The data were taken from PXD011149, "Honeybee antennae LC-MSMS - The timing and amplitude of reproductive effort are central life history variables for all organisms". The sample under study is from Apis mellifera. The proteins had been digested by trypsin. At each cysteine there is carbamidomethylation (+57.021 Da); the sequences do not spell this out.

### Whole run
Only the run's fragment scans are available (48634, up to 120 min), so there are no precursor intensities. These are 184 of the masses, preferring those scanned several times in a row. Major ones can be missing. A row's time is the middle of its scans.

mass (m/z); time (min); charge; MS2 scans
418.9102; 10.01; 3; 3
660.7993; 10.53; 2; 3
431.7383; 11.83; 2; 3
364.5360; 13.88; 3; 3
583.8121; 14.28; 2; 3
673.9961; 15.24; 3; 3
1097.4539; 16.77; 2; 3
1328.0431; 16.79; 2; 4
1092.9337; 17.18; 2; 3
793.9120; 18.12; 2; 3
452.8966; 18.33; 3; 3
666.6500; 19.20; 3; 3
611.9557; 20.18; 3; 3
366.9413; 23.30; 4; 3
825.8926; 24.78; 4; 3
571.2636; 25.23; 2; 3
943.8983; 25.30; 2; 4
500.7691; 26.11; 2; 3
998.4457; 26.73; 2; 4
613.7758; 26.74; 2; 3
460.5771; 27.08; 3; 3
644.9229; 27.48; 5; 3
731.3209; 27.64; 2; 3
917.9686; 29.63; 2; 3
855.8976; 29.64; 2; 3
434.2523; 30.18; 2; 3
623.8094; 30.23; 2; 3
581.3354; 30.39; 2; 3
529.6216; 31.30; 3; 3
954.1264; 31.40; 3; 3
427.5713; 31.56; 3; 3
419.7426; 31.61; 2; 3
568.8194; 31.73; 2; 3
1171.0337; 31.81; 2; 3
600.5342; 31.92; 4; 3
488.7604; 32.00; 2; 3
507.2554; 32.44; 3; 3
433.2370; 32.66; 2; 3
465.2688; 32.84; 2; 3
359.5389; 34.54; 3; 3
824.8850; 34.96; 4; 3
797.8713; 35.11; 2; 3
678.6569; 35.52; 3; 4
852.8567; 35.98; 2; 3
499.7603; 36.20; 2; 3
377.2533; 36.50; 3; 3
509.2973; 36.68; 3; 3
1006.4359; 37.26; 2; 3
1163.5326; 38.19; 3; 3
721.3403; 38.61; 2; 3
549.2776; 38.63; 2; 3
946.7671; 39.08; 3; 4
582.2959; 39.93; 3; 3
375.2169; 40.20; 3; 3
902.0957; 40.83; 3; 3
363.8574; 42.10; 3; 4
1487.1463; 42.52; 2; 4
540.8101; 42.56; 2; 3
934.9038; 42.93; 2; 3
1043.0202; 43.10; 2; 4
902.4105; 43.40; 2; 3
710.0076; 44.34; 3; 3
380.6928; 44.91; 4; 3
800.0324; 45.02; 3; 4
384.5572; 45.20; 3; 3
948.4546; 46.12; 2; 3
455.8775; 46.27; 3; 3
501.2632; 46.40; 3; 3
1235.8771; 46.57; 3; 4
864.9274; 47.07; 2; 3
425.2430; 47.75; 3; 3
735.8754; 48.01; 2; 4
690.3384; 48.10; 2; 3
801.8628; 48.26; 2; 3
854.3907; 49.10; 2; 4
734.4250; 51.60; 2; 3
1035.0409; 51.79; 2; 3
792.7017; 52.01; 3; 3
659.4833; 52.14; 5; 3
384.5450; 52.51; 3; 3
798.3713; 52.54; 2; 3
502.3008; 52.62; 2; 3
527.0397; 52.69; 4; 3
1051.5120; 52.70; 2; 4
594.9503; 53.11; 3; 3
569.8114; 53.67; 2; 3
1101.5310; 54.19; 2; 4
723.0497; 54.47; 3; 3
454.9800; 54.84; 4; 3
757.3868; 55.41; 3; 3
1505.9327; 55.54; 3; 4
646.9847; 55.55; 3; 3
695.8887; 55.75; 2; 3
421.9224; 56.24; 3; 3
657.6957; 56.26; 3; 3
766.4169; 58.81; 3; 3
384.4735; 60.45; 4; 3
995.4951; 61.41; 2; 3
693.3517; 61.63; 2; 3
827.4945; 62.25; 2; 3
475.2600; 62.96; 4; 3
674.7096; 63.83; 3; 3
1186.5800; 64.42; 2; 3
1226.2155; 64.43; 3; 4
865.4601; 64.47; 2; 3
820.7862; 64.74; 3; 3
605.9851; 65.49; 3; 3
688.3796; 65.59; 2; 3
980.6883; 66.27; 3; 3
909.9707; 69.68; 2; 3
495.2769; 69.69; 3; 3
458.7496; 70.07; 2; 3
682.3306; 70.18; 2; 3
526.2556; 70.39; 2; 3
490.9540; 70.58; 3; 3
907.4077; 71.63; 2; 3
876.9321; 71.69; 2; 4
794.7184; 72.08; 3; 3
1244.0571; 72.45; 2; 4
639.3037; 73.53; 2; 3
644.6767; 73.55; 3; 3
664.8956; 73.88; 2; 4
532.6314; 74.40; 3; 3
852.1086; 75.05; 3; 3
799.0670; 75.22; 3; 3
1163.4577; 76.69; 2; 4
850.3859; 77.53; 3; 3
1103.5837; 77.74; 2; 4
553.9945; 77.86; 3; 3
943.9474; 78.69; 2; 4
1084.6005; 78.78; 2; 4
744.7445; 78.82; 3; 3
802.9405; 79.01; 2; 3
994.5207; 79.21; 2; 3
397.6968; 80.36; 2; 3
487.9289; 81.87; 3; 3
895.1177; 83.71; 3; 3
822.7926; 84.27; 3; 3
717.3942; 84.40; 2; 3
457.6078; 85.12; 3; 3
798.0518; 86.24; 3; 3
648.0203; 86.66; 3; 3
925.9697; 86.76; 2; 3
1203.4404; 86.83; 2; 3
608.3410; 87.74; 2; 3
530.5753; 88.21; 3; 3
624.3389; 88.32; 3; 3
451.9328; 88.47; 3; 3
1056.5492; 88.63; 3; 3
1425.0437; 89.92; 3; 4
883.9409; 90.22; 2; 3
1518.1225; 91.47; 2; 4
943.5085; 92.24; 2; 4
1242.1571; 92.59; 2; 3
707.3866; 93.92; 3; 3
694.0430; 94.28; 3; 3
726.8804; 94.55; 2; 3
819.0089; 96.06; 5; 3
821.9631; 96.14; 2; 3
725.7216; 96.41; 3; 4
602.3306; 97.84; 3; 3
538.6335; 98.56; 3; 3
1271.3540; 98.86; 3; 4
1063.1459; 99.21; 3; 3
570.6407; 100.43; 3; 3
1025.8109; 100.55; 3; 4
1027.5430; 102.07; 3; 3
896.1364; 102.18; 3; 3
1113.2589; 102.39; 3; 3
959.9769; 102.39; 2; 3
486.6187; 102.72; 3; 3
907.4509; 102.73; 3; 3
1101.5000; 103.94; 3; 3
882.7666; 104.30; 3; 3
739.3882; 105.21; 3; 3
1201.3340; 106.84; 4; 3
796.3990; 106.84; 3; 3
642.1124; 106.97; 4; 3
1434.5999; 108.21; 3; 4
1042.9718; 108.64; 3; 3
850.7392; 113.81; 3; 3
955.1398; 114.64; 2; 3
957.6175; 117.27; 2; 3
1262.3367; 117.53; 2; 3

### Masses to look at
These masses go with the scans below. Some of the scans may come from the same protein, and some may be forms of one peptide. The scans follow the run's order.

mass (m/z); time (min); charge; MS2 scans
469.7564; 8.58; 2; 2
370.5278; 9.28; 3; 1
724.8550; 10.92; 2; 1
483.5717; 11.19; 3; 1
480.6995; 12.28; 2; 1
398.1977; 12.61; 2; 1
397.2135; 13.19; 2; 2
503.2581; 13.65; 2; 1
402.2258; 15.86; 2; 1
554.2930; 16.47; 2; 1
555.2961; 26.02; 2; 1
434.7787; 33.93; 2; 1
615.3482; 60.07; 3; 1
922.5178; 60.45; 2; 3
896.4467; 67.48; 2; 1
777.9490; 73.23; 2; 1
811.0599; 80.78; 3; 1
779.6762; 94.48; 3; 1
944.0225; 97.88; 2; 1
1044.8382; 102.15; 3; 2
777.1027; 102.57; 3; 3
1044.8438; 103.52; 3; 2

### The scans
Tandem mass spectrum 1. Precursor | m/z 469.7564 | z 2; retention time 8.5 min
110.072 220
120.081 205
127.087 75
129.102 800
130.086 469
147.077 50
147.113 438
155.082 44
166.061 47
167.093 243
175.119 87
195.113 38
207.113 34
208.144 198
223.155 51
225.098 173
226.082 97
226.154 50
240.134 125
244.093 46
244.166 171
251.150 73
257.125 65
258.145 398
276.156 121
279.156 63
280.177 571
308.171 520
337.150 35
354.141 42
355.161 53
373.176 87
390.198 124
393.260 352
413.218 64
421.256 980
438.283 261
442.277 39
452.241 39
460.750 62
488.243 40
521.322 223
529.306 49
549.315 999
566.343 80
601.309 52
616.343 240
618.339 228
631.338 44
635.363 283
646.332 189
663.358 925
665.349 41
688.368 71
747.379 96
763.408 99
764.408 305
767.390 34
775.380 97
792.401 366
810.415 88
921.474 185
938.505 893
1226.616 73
Potential peptides:
- LHNALNEK, probability 0.95
Assignments: 147.11 -> y1; 276.16 -> y2; 390.20 -> y3; 688.37 -> y6; 413.22 -> y7 2+; 251.15 -> b2; 549.32 -> b5; 663.36 -> b6; 792.40 -> b7; 129.10 -> y1-H2O; 130.09 -> y1-NH3; 258.15 -> y2-H2O; 373.18 -> y3-NH3; 646.33 -> b6-NH3; 775.38 -> b7-NH3; 223.16 -> a2; 521.32 -> a5; 635.36 -> a6; 764.41 -> a7; 460.75 -> precursor-H2O 2+; 938.51 -> precursor; 110.07 -> H immonium

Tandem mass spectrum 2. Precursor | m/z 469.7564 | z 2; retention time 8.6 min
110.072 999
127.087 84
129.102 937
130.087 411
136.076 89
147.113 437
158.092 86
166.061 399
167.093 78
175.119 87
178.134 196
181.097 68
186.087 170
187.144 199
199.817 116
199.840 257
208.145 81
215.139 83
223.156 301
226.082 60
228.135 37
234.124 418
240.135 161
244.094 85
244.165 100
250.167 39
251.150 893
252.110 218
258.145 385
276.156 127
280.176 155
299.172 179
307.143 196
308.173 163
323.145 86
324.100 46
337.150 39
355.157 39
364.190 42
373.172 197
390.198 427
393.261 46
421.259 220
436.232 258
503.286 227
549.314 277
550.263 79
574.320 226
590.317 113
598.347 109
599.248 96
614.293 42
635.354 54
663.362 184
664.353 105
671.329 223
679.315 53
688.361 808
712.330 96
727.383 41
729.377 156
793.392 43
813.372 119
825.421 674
Same precursor as scan 1 and at about the same time. The peaks in common include that scan's b2, b5, b6, y1, y2, y3 and y6.
Potential peptides:
- LHNALNEK, probability 0.99
Assignments: 147.11 -> y1; 276.16 -> y2; 390.20 -> y3; 503.29 -> y4; 574.32 -> y5; 688.36 -> y6; 825.42 -> y7; 251.15 -> b2; 436.23 -> b4; 549.31 -> b5; 663.36 -> b6; 129.10 -> y1-H2O; 130.09 -> y1-NH3; 258.15 -> y2-H2O; 373.17 -> y3-NH3; 223.16 -> a2; 158.09 -> internal NA-CO; 186.09 -> internal NA; 226.08 -> internal NE-H2O; 228.14 -> internal LN; 244.09 -> internal NE; 252.11 -> internal HN; 299.17 -> internal NAL; 323.15 -> internal HNA; 110.07 -> H immonium

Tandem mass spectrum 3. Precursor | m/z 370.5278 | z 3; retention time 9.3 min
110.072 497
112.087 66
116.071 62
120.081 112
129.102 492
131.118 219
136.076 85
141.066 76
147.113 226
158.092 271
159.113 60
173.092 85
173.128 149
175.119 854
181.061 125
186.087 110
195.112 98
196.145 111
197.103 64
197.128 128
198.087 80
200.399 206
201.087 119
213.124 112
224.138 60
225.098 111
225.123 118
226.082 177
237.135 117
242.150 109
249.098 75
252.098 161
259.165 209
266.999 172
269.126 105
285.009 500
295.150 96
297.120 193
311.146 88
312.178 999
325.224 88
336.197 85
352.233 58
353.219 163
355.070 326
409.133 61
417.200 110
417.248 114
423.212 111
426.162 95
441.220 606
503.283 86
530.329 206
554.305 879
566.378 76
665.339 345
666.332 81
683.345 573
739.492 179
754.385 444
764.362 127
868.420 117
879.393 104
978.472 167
Potential peptides:
- IQNAELEHR, probability 0.99
Assignments: 175.12 -> y1; 312.18 -> y2; 441.22 -> y3; 554.31 -> y4; 683.35 -> y5; 754.39 -> y6; 868.42 -> y7; 242.15 -> b2; 158.09 -> y1-NH3; 295.15 -> y2-NH3; 423.21 -> y3-H2O; 665.34 -> y5-H2O; 978.47 -> y8-H2O; 224.14 -> b2-H2O; 225.12 -> b2-NH3; 173.09 -> internal AE-CO; 186.09 -> internal NA; 201.09 -> internal AE; 110.07 -> H immonium; 112.09 -> R-NH3 immonium

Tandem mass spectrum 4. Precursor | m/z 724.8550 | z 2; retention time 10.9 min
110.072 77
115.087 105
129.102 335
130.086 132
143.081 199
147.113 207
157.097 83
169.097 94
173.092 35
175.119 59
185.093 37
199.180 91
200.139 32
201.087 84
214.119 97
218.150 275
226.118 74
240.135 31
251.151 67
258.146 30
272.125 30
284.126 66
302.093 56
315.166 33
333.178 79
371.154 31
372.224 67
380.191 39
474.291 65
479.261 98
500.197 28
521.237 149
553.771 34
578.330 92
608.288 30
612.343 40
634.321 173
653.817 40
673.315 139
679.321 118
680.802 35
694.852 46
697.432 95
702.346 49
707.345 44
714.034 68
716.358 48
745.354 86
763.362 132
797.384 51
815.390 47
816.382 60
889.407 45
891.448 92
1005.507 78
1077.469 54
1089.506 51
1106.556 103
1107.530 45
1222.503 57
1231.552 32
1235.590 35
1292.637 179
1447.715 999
Potential peptides:
- AAAETNKELGMDAK, probability 0.99
Assignments: 147.11 -> y1; 218.15 -> y2; 333.18 -> y3; 521.24 -> y5; 634.32 -> y6; 763.36 -> y7; 891.45 -> y8; 1005.51 -> y9; 1106.56 -> y10; 553.77 -> y10 2+; 1235.59 -> y11; 653.82 -> y12 2+; 143.08 -> b2; 214.12 -> b3; 815.39 -> b8; 1231.55 -> b12; 129.10 -> y1-H2O; 130.09 -> y1-NH3; 200.14 -> y2-H2O; 315.17 -> y3-H2O; 745.35 -> y7-H2O; 1089.51 -> y10-NH3; 797.38 -> b8-H2O; 115.09 -> a2; 272.13 -> internal AAE
Another precursor seems to contribute: SPADEMHAASSSEK [z=2] - 185.09 -> b2; 371.15 -> b4; 500.20 -> b5; 608.29 -> y6; 679.32 -> y7; 816.38 -> y8

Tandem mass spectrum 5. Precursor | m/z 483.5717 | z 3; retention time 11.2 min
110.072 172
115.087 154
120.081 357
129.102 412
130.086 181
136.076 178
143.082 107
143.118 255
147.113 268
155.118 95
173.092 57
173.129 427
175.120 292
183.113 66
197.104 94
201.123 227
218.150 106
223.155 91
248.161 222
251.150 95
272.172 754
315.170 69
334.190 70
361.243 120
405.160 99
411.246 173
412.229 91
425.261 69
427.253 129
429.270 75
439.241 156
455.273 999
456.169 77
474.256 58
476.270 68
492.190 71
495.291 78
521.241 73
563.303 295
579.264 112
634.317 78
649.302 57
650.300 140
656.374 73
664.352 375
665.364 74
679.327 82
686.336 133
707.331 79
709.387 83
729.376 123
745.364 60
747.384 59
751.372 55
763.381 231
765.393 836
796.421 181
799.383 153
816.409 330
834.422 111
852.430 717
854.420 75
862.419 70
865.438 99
Same neutral mass as scan 4, in a different charge state and at about the same time. Shared peaks include that scan's b2, y1, y2, y5 and y6.
Potential peptides:
- AAAETNKELGMDAK, probability 0.90
Assignments: 147.11 -> y1; 218.15 -> y2; 521.24 -> y5; 634.32 -> y6; 143.08 -> b2; 686.34 -> b7; 129.10 -> y1-H2O; 130.09 -> y1-NH3; 201.12 -> y2-NH3; 315.17 -> y3-H2O; 745.36 -> y7-H2O; 115.09 -> a2
Another precursor seems to contribute: LSTTSDITK [z=2] - 248.16 -> y2; 361.24 -> y3; 476.27 -> y4; 563.30 -> y5; 664.35 -> y6; 765.39 -> y7; 852.43 -> y8

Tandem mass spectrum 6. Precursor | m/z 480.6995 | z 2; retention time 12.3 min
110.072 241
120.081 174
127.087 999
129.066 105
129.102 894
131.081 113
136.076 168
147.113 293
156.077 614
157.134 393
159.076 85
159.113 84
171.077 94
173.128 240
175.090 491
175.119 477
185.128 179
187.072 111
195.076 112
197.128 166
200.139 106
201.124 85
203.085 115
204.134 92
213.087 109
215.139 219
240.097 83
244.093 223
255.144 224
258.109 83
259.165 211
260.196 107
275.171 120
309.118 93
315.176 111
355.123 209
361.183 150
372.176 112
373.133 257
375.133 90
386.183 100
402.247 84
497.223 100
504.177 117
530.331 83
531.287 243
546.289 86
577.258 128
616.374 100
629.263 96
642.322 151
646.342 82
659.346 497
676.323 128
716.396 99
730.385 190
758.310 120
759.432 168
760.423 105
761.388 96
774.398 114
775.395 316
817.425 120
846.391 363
Potential peptides:
- AMEDQMVH, probability 0.98
Assignments: 156.08 -> y1; 255.14 -> y2; 386.18 -> y3; 629.26 -> y5; 758.31 -> y6; 203.09 -> b2; 497.22 -> y4-NH3; 175.09 -> a2; 110.07 -> H immonium

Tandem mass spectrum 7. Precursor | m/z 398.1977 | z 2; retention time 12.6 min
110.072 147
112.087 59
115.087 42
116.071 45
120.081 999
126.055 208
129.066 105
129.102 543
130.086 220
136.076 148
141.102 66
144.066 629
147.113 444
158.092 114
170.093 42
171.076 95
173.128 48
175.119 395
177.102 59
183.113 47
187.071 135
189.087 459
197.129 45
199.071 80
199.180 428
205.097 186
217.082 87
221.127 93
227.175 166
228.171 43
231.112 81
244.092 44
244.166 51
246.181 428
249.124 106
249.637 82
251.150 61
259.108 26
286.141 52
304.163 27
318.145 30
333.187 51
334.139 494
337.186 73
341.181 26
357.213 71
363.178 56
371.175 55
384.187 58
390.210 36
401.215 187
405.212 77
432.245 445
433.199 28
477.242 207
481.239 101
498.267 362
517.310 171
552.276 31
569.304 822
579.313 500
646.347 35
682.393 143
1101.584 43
Potential peptides:
- DTFGEVK, probability 0.95
Assignments: 147.11 -> y1; 246.18 -> y2; 432.25 -> y4; 579.31 -> y5; 217.08 -> b2; 129.10 -> y1-H2O; 130.09 -> y1-NH3; 228.17 -> y2-H2O; 357.21 -> y3-H2O; 199.07 -> b2-H2O; 189.09 -> a2; 286.14 -> internal GEV; 334.14 -> internal FGE; 120.08 -> F immonium

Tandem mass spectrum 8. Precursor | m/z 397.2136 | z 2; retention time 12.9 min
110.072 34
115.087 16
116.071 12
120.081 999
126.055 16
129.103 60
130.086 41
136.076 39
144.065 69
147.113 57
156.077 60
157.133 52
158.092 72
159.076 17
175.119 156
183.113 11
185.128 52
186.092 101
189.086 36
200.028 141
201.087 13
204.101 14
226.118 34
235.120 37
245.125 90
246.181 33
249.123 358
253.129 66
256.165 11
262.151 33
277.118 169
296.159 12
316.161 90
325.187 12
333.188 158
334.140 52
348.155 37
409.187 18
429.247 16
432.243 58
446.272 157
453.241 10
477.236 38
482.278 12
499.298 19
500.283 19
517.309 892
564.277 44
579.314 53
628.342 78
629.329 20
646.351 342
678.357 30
Potential peptides:
- FEALASR, probability 0.99
Assignments: 175.12 -> y1; 262.15 -> y2; 333.19 -> y3; 446.27 -> y4; 517.31 -> y5; 646.35 -> y6; 277.12 -> b2; 348.16 -> b3; 158.09 -> y1-NH3; 245.13 -> y2-NH3; 316.16 -> y3-NH3; 429.25 -> y4-NH3; 499.30 -> y5-H2O; 500.28 -> y5-NH3; 628.34 -> y6-H2O; 629.33 -> y6-NH3; 249.12 -> a2; 157.13 -> internal AL-CO; 159.08 -> internal AS; 185.13 -> internal AL; 201.09 -> internal EA; 256.17 -> internal ALA; 120.08 -> F immonium

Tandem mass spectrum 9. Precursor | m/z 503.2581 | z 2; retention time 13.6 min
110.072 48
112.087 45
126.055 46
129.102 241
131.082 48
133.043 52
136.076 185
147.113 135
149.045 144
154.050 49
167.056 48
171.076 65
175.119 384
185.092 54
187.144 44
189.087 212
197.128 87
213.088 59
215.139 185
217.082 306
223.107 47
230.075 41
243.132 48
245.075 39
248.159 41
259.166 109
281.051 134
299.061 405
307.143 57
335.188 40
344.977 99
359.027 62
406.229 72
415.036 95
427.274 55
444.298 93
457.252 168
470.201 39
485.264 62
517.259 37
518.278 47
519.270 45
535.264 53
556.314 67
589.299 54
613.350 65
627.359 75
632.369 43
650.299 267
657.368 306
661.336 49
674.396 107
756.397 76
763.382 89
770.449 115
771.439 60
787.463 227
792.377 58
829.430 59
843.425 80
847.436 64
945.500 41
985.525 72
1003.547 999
Potential peptides:
- ELIDEASTK, probability 0.90
Assignments: 147.11 -> y1; 248.16 -> y2; 335.19 -> y3; 406.23 -> y4; 535.26 -> y5; 650.30 -> y6; 763.38 -> y7; 243.13 -> b2; 129.10 -> y1-H2O; 517.26 -> y5-H2O; 215.14 -> a2

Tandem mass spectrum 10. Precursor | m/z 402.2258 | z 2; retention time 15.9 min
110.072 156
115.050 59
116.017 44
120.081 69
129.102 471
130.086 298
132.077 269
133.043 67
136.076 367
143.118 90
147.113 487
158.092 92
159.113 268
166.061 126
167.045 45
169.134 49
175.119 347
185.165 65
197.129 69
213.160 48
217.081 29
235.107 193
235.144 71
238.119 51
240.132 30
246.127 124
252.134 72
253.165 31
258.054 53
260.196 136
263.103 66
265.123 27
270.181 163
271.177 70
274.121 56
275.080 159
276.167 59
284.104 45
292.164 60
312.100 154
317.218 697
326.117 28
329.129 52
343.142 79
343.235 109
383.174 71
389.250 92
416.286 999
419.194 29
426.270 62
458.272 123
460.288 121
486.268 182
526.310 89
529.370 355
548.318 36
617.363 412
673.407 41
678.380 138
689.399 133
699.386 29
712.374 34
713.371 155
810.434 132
Potential peptides:
- NCIVGLK, probability 0.99
Assignments: 147.11 -> y1; 260.20 -> y2; 317.22 -> y3; 416.29 -> y4; 529.37 -> y5; 689.40 -> y6; 275.08 -> b2; 129.10 -> y1-H2O; 130.09 -> y1-NH3; 258.05 -> b2-NH3; 270.18 -> internal IVG; 133.04 -> C(cam) immonium

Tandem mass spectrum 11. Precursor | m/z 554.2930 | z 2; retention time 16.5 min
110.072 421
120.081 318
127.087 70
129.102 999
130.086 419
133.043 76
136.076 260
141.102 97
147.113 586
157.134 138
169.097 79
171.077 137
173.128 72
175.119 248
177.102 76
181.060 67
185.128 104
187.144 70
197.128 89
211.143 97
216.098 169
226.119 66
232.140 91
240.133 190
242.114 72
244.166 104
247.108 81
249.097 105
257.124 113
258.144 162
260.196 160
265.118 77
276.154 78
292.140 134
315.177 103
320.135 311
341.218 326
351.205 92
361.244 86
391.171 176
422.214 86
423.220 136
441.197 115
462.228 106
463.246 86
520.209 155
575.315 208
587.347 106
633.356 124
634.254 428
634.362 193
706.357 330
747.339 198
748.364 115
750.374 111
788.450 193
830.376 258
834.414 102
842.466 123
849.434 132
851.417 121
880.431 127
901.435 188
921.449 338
Potential peptides:
- [Gln->pyro-Glu]-QAHAENITLK, probability 0.99
Assignments: 147.11 -> y1; 260.20 -> y2; 361.24 -> y3; 788.45 -> y7; 320.14 -> b3; 391.17 -> b4; 520.21 -> b5; 634.25 -> b6; 747.34 -> b7; 129.10 -> y1-H2O; 130.09 -> y1-NH3; 830.38 -> b8-H2O; 292.14 -> a3; 110.07 -> H immonium

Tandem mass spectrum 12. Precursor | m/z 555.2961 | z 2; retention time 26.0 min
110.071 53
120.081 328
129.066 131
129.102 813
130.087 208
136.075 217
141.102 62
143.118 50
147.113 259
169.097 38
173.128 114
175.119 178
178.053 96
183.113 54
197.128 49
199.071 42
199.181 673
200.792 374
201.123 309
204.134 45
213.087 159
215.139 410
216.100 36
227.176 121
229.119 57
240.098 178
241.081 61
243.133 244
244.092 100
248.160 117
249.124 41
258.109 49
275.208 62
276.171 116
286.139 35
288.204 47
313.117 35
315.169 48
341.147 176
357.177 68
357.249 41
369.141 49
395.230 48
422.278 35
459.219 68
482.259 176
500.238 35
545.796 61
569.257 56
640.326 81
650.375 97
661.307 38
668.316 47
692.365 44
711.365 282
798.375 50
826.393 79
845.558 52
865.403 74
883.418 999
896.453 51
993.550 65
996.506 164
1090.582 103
Potential peptides:
- LLGDASASFTK, probability 0.99
Assignments: 147.11 -> y1; 248.16 -> y2; 395.23 -> y3; 482.26 -> y4; 640.33 -> y6; 711.37 -> y7; 826.39 -> y8; 883.42 -> y9; 996.51 -> y10; 227.18 -> b2; 129.10 -> y1-H2O; 130.09 -> y1-NH3; 865.40 -> y9-H2O; 199.18 -> a2; 244.09 -> internal GDA; 286.14 -> internal LGD; 357.18 -> internal LGDA; 120.08 -> F immonium

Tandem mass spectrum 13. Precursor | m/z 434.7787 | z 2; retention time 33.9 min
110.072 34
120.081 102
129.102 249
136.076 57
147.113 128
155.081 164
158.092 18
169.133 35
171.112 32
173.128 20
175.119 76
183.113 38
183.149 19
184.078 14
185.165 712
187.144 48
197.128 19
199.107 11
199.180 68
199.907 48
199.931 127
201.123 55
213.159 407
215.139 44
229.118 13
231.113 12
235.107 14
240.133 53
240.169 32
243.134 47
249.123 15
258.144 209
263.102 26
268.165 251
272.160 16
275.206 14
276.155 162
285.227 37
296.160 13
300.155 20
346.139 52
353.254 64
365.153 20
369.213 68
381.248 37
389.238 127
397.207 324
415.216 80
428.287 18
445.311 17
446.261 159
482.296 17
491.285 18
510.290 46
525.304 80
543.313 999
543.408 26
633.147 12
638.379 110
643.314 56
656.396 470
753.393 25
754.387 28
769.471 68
Potential peptides:
- VLLPGLEK, probability 0.99
Assignments: 147.11 -> y1; 276.16 -> y2; 389.24 -> y3; 446.26 -> y4; 543.31 -> y5; 272.16 -> y5 2+; 656.40 -> y6; 213.16 -> b2; 129.10 -> y1-H2O; 258.14 -> y2-H2O; 525.30 -> y5-H2O; 185.17 -> a2; 155.08 -> internal PG; 171.11 -> internal GL; 215.14 -> internal LE-CO; 243.13 -> internal LE; 268.17 -> internal LPG; 300.16 -> internal GLE; 381.25 -> internal LLPG; 397.21 -> internal PGLE

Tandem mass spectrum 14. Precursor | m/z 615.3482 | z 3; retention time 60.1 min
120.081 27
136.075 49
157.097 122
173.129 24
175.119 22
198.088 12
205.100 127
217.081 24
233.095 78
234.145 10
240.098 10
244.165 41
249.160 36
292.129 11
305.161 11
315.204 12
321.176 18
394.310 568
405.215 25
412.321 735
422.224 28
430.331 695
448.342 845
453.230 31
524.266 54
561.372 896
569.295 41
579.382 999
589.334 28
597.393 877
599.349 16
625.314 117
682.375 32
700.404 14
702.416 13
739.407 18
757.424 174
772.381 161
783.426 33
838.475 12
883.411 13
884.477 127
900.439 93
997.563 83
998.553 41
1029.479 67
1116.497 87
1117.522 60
Potential peptides:
- LYQLALGGTAVGTGLNAPK, probability 0.90
Assignments: 244.17 -> y2; 315.20 -> y3; 599.35 -> y6; 700.40 -> y7; 757.42 -> y8; 405.22 -> b3; 589.33 -> b5; 702.42 -> b6; 739.41 -> y8-H2O; 838.48 -> y9-H2O; 249.16 -> a2; 136.08 -> Y immonium

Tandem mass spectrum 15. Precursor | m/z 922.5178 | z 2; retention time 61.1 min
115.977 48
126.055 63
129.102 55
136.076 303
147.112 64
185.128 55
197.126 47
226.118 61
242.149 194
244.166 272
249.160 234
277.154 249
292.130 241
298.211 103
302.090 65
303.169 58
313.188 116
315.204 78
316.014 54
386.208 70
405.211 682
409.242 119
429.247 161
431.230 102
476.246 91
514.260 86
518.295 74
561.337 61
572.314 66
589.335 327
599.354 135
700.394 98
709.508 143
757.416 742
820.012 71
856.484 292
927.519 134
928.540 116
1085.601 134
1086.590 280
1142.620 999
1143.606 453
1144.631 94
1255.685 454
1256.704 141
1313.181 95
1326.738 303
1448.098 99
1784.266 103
The same neutral mass as scan 14, at another charge. The peaks in common include that scan's b3, b5, y2, y3, y6, y7 and y8.
Potential peptides:
- LYQLALGGTAVGTGLNAPK, probability 0.99
Assignments: 147.11 -> y1; 244.17 -> y2; 315.20 -> y3; 429.25 -> y4; 599.35 -> y6; 700.39 -> y7; 757.42 -> y8; 856.48 -> y9; 927.52 -> y10; 1085.60 -> y12; 1142.62 -> y13; 1255.69 -> y14; 1326.74 -> y15; 277.15 -> b2; 405.21 -> b3; 518.30 -> b4; 589.34 -> b5; 1144.63 -> b12; 129.10 -> y1-H2O; 572.31 -> b5-NH3; 249.16 -> a2; 561.34 -> a5; 185.13 -> internal LA; 242.15 -> internal QL; 292.13 -> internal YQ; 298.21 -> internal LAL; 313.19 -> internal QLA; 476.25 -> internal YQLA; 136.08 -> Y immonium

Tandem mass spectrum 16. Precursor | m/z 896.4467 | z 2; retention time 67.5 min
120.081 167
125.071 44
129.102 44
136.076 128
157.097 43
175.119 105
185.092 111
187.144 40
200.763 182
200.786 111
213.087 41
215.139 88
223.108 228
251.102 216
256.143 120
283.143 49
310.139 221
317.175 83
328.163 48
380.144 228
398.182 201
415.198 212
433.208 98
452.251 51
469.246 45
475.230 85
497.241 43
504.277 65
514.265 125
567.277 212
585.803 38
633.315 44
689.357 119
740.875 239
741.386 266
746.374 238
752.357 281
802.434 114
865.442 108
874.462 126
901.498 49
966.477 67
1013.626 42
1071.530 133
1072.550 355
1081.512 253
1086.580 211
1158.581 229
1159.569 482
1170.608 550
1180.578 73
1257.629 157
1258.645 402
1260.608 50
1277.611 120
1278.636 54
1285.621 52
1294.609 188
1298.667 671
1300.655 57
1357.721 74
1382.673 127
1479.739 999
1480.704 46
Potential peptides:
- LTPWNVDTIGQDGFTK, probability 0.99
Assignments: 452.25 -> y4; 567.28 -> y5; 752.36 -> y7; 865.44 -> y8; 966.48 -> y9; 1081.51 -> y10; 1180.58 -> y11; 1294.61 -> y12; 1480.70 -> y13; 215.14 -> b2; 129.10 -> y1-H2O; 475.23 -> y9-NH3 2+; 1277.61 -> y12-NH3; 187.14 -> a2; 120.08 -> F immonium

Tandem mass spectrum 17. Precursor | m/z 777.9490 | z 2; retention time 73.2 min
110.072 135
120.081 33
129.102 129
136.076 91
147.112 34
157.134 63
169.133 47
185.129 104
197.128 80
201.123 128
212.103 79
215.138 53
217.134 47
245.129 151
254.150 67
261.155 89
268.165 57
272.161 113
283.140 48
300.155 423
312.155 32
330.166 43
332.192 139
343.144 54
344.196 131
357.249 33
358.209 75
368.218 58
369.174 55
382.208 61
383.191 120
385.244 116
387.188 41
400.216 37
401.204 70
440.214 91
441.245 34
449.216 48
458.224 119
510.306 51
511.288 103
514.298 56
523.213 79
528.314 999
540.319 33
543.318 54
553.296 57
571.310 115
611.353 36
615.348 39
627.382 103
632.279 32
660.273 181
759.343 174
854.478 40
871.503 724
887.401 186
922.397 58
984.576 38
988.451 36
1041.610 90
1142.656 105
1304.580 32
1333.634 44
Potential peptides:
- IADITGLPFVPVANK, probability 0.99
Assignments: 147.11 -> y1; 261.16 -> y2; 332.19 -> y3; 528.31 -> y5; 627.38 -> y6; 871.50 -> y8; 1041.61 -> y10; 1142.66 -> y11; 185.13 -> b2; 300.16 -> b3; 571.31 -> b6; 129.10 -> y1-H2O; 511.29 -> y5-NH3; 854.48 -> y8-NH3; 553.30 -> b6-H2O; 157.13 -> a2; 272.16 -> a3; 169.13 -> internal VP-CO; 197.13 -> internal VP; 215.14 -> internal IT; 217.13 -> internal PF-CO; 245.13 -> internal PF; 268.17 -> internal GLP; 312.16 -> internal DIT-H2O; 330.17 -> internal DIT; 344.20 -> internal PFV; 358.21 -> internal LPF; 382.21 -> internal PVAN; 385.24 -> internal ITGL; 387.19 -> internal DITG; 401.20 -> internal ADIT; 540.32 -> internal PFVPV; 611.35 -> internal PFVPVA; 120.08 -> F immonium

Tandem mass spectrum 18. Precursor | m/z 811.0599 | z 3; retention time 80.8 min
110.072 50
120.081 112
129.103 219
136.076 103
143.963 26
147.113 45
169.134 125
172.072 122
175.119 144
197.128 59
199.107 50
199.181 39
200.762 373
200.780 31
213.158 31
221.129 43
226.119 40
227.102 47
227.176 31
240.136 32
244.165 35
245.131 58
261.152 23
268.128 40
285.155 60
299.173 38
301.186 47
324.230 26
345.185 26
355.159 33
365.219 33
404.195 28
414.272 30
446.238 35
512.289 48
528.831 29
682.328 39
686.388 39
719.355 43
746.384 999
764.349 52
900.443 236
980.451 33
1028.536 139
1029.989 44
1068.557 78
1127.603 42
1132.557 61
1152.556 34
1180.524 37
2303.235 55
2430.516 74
Potential peptides:
- NGISPEQFDEWVKPEEMIGPK at M+1, probability 0.99
Assignments: 147.11 -> y1; 244.17 -> y2; 301.19 -> y3; 414.27 -> y4; 900.44 -> y8; 1028.54 -> y9; 1127.60 -> y10; 1029.99 -> y17 2+; 172.07 -> b2; 285.16 -> b3; 129.10 -> y1-H2O; 268.13 -> b3-NH3; 355.16 -> b4-NH3; 120.08 -> F immonium

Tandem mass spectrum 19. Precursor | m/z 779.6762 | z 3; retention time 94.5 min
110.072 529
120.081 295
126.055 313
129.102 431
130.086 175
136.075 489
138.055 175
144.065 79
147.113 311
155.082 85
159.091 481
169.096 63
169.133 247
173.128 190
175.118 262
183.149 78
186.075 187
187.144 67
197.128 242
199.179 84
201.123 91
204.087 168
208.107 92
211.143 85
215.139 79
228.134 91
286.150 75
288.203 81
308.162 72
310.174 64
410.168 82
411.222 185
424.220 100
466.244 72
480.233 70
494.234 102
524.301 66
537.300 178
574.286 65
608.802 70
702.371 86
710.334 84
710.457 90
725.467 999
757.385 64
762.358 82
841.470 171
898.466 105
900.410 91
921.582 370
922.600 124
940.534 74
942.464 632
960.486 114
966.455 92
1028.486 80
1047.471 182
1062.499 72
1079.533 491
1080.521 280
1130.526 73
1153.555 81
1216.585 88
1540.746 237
Potential peptides: unassigned

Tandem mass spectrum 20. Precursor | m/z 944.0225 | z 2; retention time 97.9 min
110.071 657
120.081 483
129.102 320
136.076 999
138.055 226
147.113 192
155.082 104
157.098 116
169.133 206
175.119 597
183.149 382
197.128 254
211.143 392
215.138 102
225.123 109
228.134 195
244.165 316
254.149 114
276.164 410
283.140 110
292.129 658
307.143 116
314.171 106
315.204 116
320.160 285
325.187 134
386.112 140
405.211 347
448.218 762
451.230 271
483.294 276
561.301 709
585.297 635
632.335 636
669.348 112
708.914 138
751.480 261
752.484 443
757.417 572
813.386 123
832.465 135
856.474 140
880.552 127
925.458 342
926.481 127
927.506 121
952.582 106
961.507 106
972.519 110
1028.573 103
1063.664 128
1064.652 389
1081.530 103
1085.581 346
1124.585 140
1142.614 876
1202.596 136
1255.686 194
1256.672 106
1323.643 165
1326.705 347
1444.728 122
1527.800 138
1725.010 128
Against scan 14, this peptide measures about 43.01 Da heavier. Recurring here: that scan's y2, y3 and y8. Moved by the same mass: that scan's b3 to 448.22, b5 to 632.34.
Potential peptides:
- [Carbamyl]-LYQLALGGTAVGTGLNAPK, probability 0.90
Assignments: 147.11 -> y1; 244.17 -> y2; 315.20 -> y3; 757.42 -> y8; 856.47 -> y9; 1028.57 -> y11; 1085.58 -> y12; 1142.61 -> y13; 1255.69 -> y14; 157.10 -> b1; 320.16 -> b2; 448.22 -> b3; 561.30 -> b4; 632.34 -> b5; 1124.59 -> y13-H2O; 129.10 -> a1; 228.13 -> internal LGG; 283.14 -> internal NAP; 405.21 -> internal YQL; 136.08 -> Y immonium

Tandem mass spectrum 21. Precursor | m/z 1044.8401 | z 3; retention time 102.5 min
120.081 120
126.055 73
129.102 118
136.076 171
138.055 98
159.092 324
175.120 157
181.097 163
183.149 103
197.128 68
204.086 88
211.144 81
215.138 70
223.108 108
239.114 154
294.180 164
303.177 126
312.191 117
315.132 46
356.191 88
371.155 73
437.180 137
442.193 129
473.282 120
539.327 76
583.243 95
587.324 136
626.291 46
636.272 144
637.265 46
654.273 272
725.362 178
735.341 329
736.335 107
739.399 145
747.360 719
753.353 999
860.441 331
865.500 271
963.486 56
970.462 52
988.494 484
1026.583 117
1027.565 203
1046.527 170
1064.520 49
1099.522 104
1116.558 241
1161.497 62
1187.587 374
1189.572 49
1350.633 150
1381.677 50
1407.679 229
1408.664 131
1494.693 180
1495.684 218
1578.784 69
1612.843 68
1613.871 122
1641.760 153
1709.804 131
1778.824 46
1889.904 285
Potential peptides:
- THTQDAVPLTLGQEFSGYAQQICNGIQR, probability 0.99
Assignments: 175.12 -> y1; 303.18 -> y2; 473.28 -> y4; 587.32 -> y5; 747.36 -> y6; 860.44 -> y7; 988.49 -> y8; 1116.56 -> y9; 1187.59 -> y10; 1350.63 -> y11; 1407.68 -> y12; 1494.69 -> y13; 1641.76 -> y14; 239.11 -> b2; 583.24 -> b5; 654.27 -> b6; 753.35 -> b7; 963.49 -> b9; 1064.52 -> b10; 1099.52 -> y9-NH3; 636.27 -> b6-H2O; 637.27 -> b6-NH3; 735.34 -> b7-H2O; 736.34 -> b7-NH3; 1046.53 -> b10-H2O; 626.29 -> a6; 183.15 -> internal PL-CO; 197.13 -> internal VP; 211.14 -> internal PL; 215.14 -> internal LT; 294.18 -> internal PLT-H2O; 312.19 -> internal PLT; 120.08 -> F immonium; 136.08 -> Y immonium; 1495.68 -> y13 isotope

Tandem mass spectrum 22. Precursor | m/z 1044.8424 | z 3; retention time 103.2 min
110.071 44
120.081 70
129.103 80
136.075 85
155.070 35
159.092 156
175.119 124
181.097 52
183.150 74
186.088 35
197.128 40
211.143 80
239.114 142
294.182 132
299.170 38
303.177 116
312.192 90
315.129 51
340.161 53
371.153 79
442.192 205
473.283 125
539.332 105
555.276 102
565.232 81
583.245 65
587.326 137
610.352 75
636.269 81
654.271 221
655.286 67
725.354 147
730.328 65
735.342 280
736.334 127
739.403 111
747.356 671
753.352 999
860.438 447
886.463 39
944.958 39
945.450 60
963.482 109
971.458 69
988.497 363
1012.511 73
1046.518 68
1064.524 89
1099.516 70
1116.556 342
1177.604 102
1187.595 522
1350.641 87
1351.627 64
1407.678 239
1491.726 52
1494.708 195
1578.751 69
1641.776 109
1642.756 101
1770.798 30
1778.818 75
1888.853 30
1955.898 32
Same precursor as scan 21. The peaks in common include that scan's y7, y8, y9, y10, y11, y12, y13 and y14.
Potential peptides:
- THTQDAVPLTLGQEFSGYAQQICNGIQR, probability 0.99
Assignments: 175.12 -> y1; 303.18 -> y2; 473.28 -> y4; 587.33 -> y5; 747.36 -> y6; 860.44 -> y7; 988.50 -> y8; 1116.56 -> y9; 1187.60 -> y10; 1350.64 -> y11; 1407.68 -> y12; 1494.71 -> y13; 1641.78 -> y14; 1955.90 -> y17; 239.11 -> b2; 340.16 -> b3; 583.25 -> b5; 753.35 -> b7; 963.48 -> b9; 1064.52 -> b10; 1491.73 -> b14; 730.33 -> y6-NH3; 565.23 -> b5-H2O; 636.27 -> b6-H2O; 735.34 -> b7-H2O; 1046.52 -> b10-H2O; 725.35 -> a7; 183.15 -> internal PL-CO; 186.09 -> internal GQ; 197.13 -> internal VP; 211.14 -> internal PL; 294.18 -> internal PLT-H2O; 299.17 -> internal LGQ; 312.19 -> internal PLT; 315.13 -> internal QDA; 610.35 -> internal PLTLGQ; 110.07 -> H immonium; 120.08 -> F immonium; 136.08 -> Y immonium

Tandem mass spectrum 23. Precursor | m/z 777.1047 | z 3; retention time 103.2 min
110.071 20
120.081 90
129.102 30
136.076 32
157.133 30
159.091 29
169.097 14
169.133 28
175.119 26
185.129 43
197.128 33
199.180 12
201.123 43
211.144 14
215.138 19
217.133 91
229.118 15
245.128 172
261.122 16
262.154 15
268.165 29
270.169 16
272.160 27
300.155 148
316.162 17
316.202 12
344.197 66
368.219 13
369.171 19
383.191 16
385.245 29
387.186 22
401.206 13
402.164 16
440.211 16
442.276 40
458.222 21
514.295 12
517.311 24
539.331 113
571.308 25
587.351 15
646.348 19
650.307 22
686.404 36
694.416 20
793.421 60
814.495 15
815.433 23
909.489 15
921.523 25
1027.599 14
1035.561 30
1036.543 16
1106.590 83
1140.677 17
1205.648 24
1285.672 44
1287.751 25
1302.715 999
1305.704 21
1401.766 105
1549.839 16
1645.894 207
Against scan 17, the neutral mass is about 774.41 Da heavier. Shared peaks include that scan's b2, b3 and b6. Shifted by that mass: that scan's y1 to 921.52 (y8 here), y2 to 1035.56 (y9 here), y3 to 1106.59 (y10 here), y5 to 1302.72 (y12 here), y6 to 1401.77 (y13 here).
Potential peptides:
- IADITGLPFVPVANKFEALASR, probability 0.98
Assignments: 175.12 -> y1; 262.15 -> y2; 517.31 -> y5; 646.35 -> y6; 793.42 -> y7; 921.52 -> y8; 1035.56 -> y9; 1106.59 -> y10; 1205.65 -> y11; 1302.72 -> y12; 1401.77 -> y13; 1645.89 -> y15; 185.13 -> b2; 300.16 -> b3; 514.30 -> b5; 571.31 -> b6; 1027.60 -> b10; 245.13 -> y2-NH3; 316.16 -> y3-NH3; 1285.67 -> y12-NH3; 157.13 -> a2; 272.16 -> a3; 169.13 -> internal VP-CO; 197.13 -> internal VP; 201.12 -> internal DI-CO; 211.14 -> internal LP; 215.14 -> internal IT; 229.12 -> internal DI; 268.17 -> internal GLP; 344.20 -> internal PFV; 385.25 -> internal ITGL; 387.19 -> internal DITG; 401.21 -> internal ADIT; 120.08 -> F immonium

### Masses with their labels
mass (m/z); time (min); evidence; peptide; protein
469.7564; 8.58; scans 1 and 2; LHNALNEK; fumarate hydratase (A0A7M7MPS0)
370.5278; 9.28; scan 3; IQNAELEHR; Cdc37
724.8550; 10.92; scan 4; AAAETNKELGMDAK; fumarate hydratase (A0A7M7MPS0)
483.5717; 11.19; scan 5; AAAETNKELGMDAK; fumarate hydratase (A0A7M7MPS0)
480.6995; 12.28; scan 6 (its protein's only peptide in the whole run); AMEDQMVH; COP9 signalosome complex subunit 4 (A0A7M7GSK6) (rests on one peptide)
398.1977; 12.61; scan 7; DTFGEVK; fumarate hydratase (A0A7M7MPS0)
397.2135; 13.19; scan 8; FEALASR; fumarate hydratase (A0A7M7MPS0)
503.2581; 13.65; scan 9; ELIDEASTK; Cdc37
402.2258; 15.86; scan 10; NCIVGLK; fumarate hydratase (A0A7M7MPS0)
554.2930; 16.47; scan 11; [Gln->pyro-Glu]-QAHAENITLK; fumarate hydratase (A0A7M7MPS0)
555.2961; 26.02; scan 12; LLGDASASFTK; fumarate hydratase (A0A7M7MPS0)
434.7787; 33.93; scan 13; VLLPGLEK; fumarate hydratase (A0A7M7MPS0)
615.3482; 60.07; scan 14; LYQLALGGTAVGTGLNAPK; fumarate hydratase (A0A7M7MPS0)
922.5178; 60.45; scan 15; LYQLALGGTAVGTGLNAPK; fumarate hydratase (A0A7M7MPS0)
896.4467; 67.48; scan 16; LTPWNVDTIGQDGFTK; Cdc37
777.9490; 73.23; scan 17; IADITGLPFVPVANK; fumarate hydratase (A0A7M7MPS0)
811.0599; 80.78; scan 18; NGISPEQFDEWVKPEEMIGPK at M+1; fumarate hydratase (A0A7M7MPS0)
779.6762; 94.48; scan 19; unassigned; -
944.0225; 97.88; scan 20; [Carbamyl]-LYQLALGGTAVGTGLNAPK; fumarate hydratase (A0A7M7MPS0)
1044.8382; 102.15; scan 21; THTQDAVPLTLGQEFSGYAQQICNGIQR; fumarate hydratase (A0A7M7MPS0)
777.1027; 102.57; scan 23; IADITGLPFVPVANKFEALASR; fumarate hydratase (A0A7M7MPS0)
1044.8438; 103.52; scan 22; THTQDAVPLTLGQEFSGYAQQICNGIQR; fumarate hydratase (A0A7M7MPS0)

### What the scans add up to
- Scans 1, 2, 4, 5, 7, 8, 10, 11, 12, 13, 14, 15, 17, 18, 20, 21, 22 and 23: 13 peptides of fumarate hydratase (LOC724321, A0A7M7MPS0). These scans cover residues 54-60, 101-114, 206-221, 234-261, 269-287, 297-318, 422-439, 474-483 and 489-509 of its 509 residues.
- Scans 3, 9 and 16: 3 peptides of Hsp90 co-chaperone Cdc37 (Cdc37, A0A7M6UEA0). These scans cover residues 111-126, 244-252 and 353-361 of its 370 residues.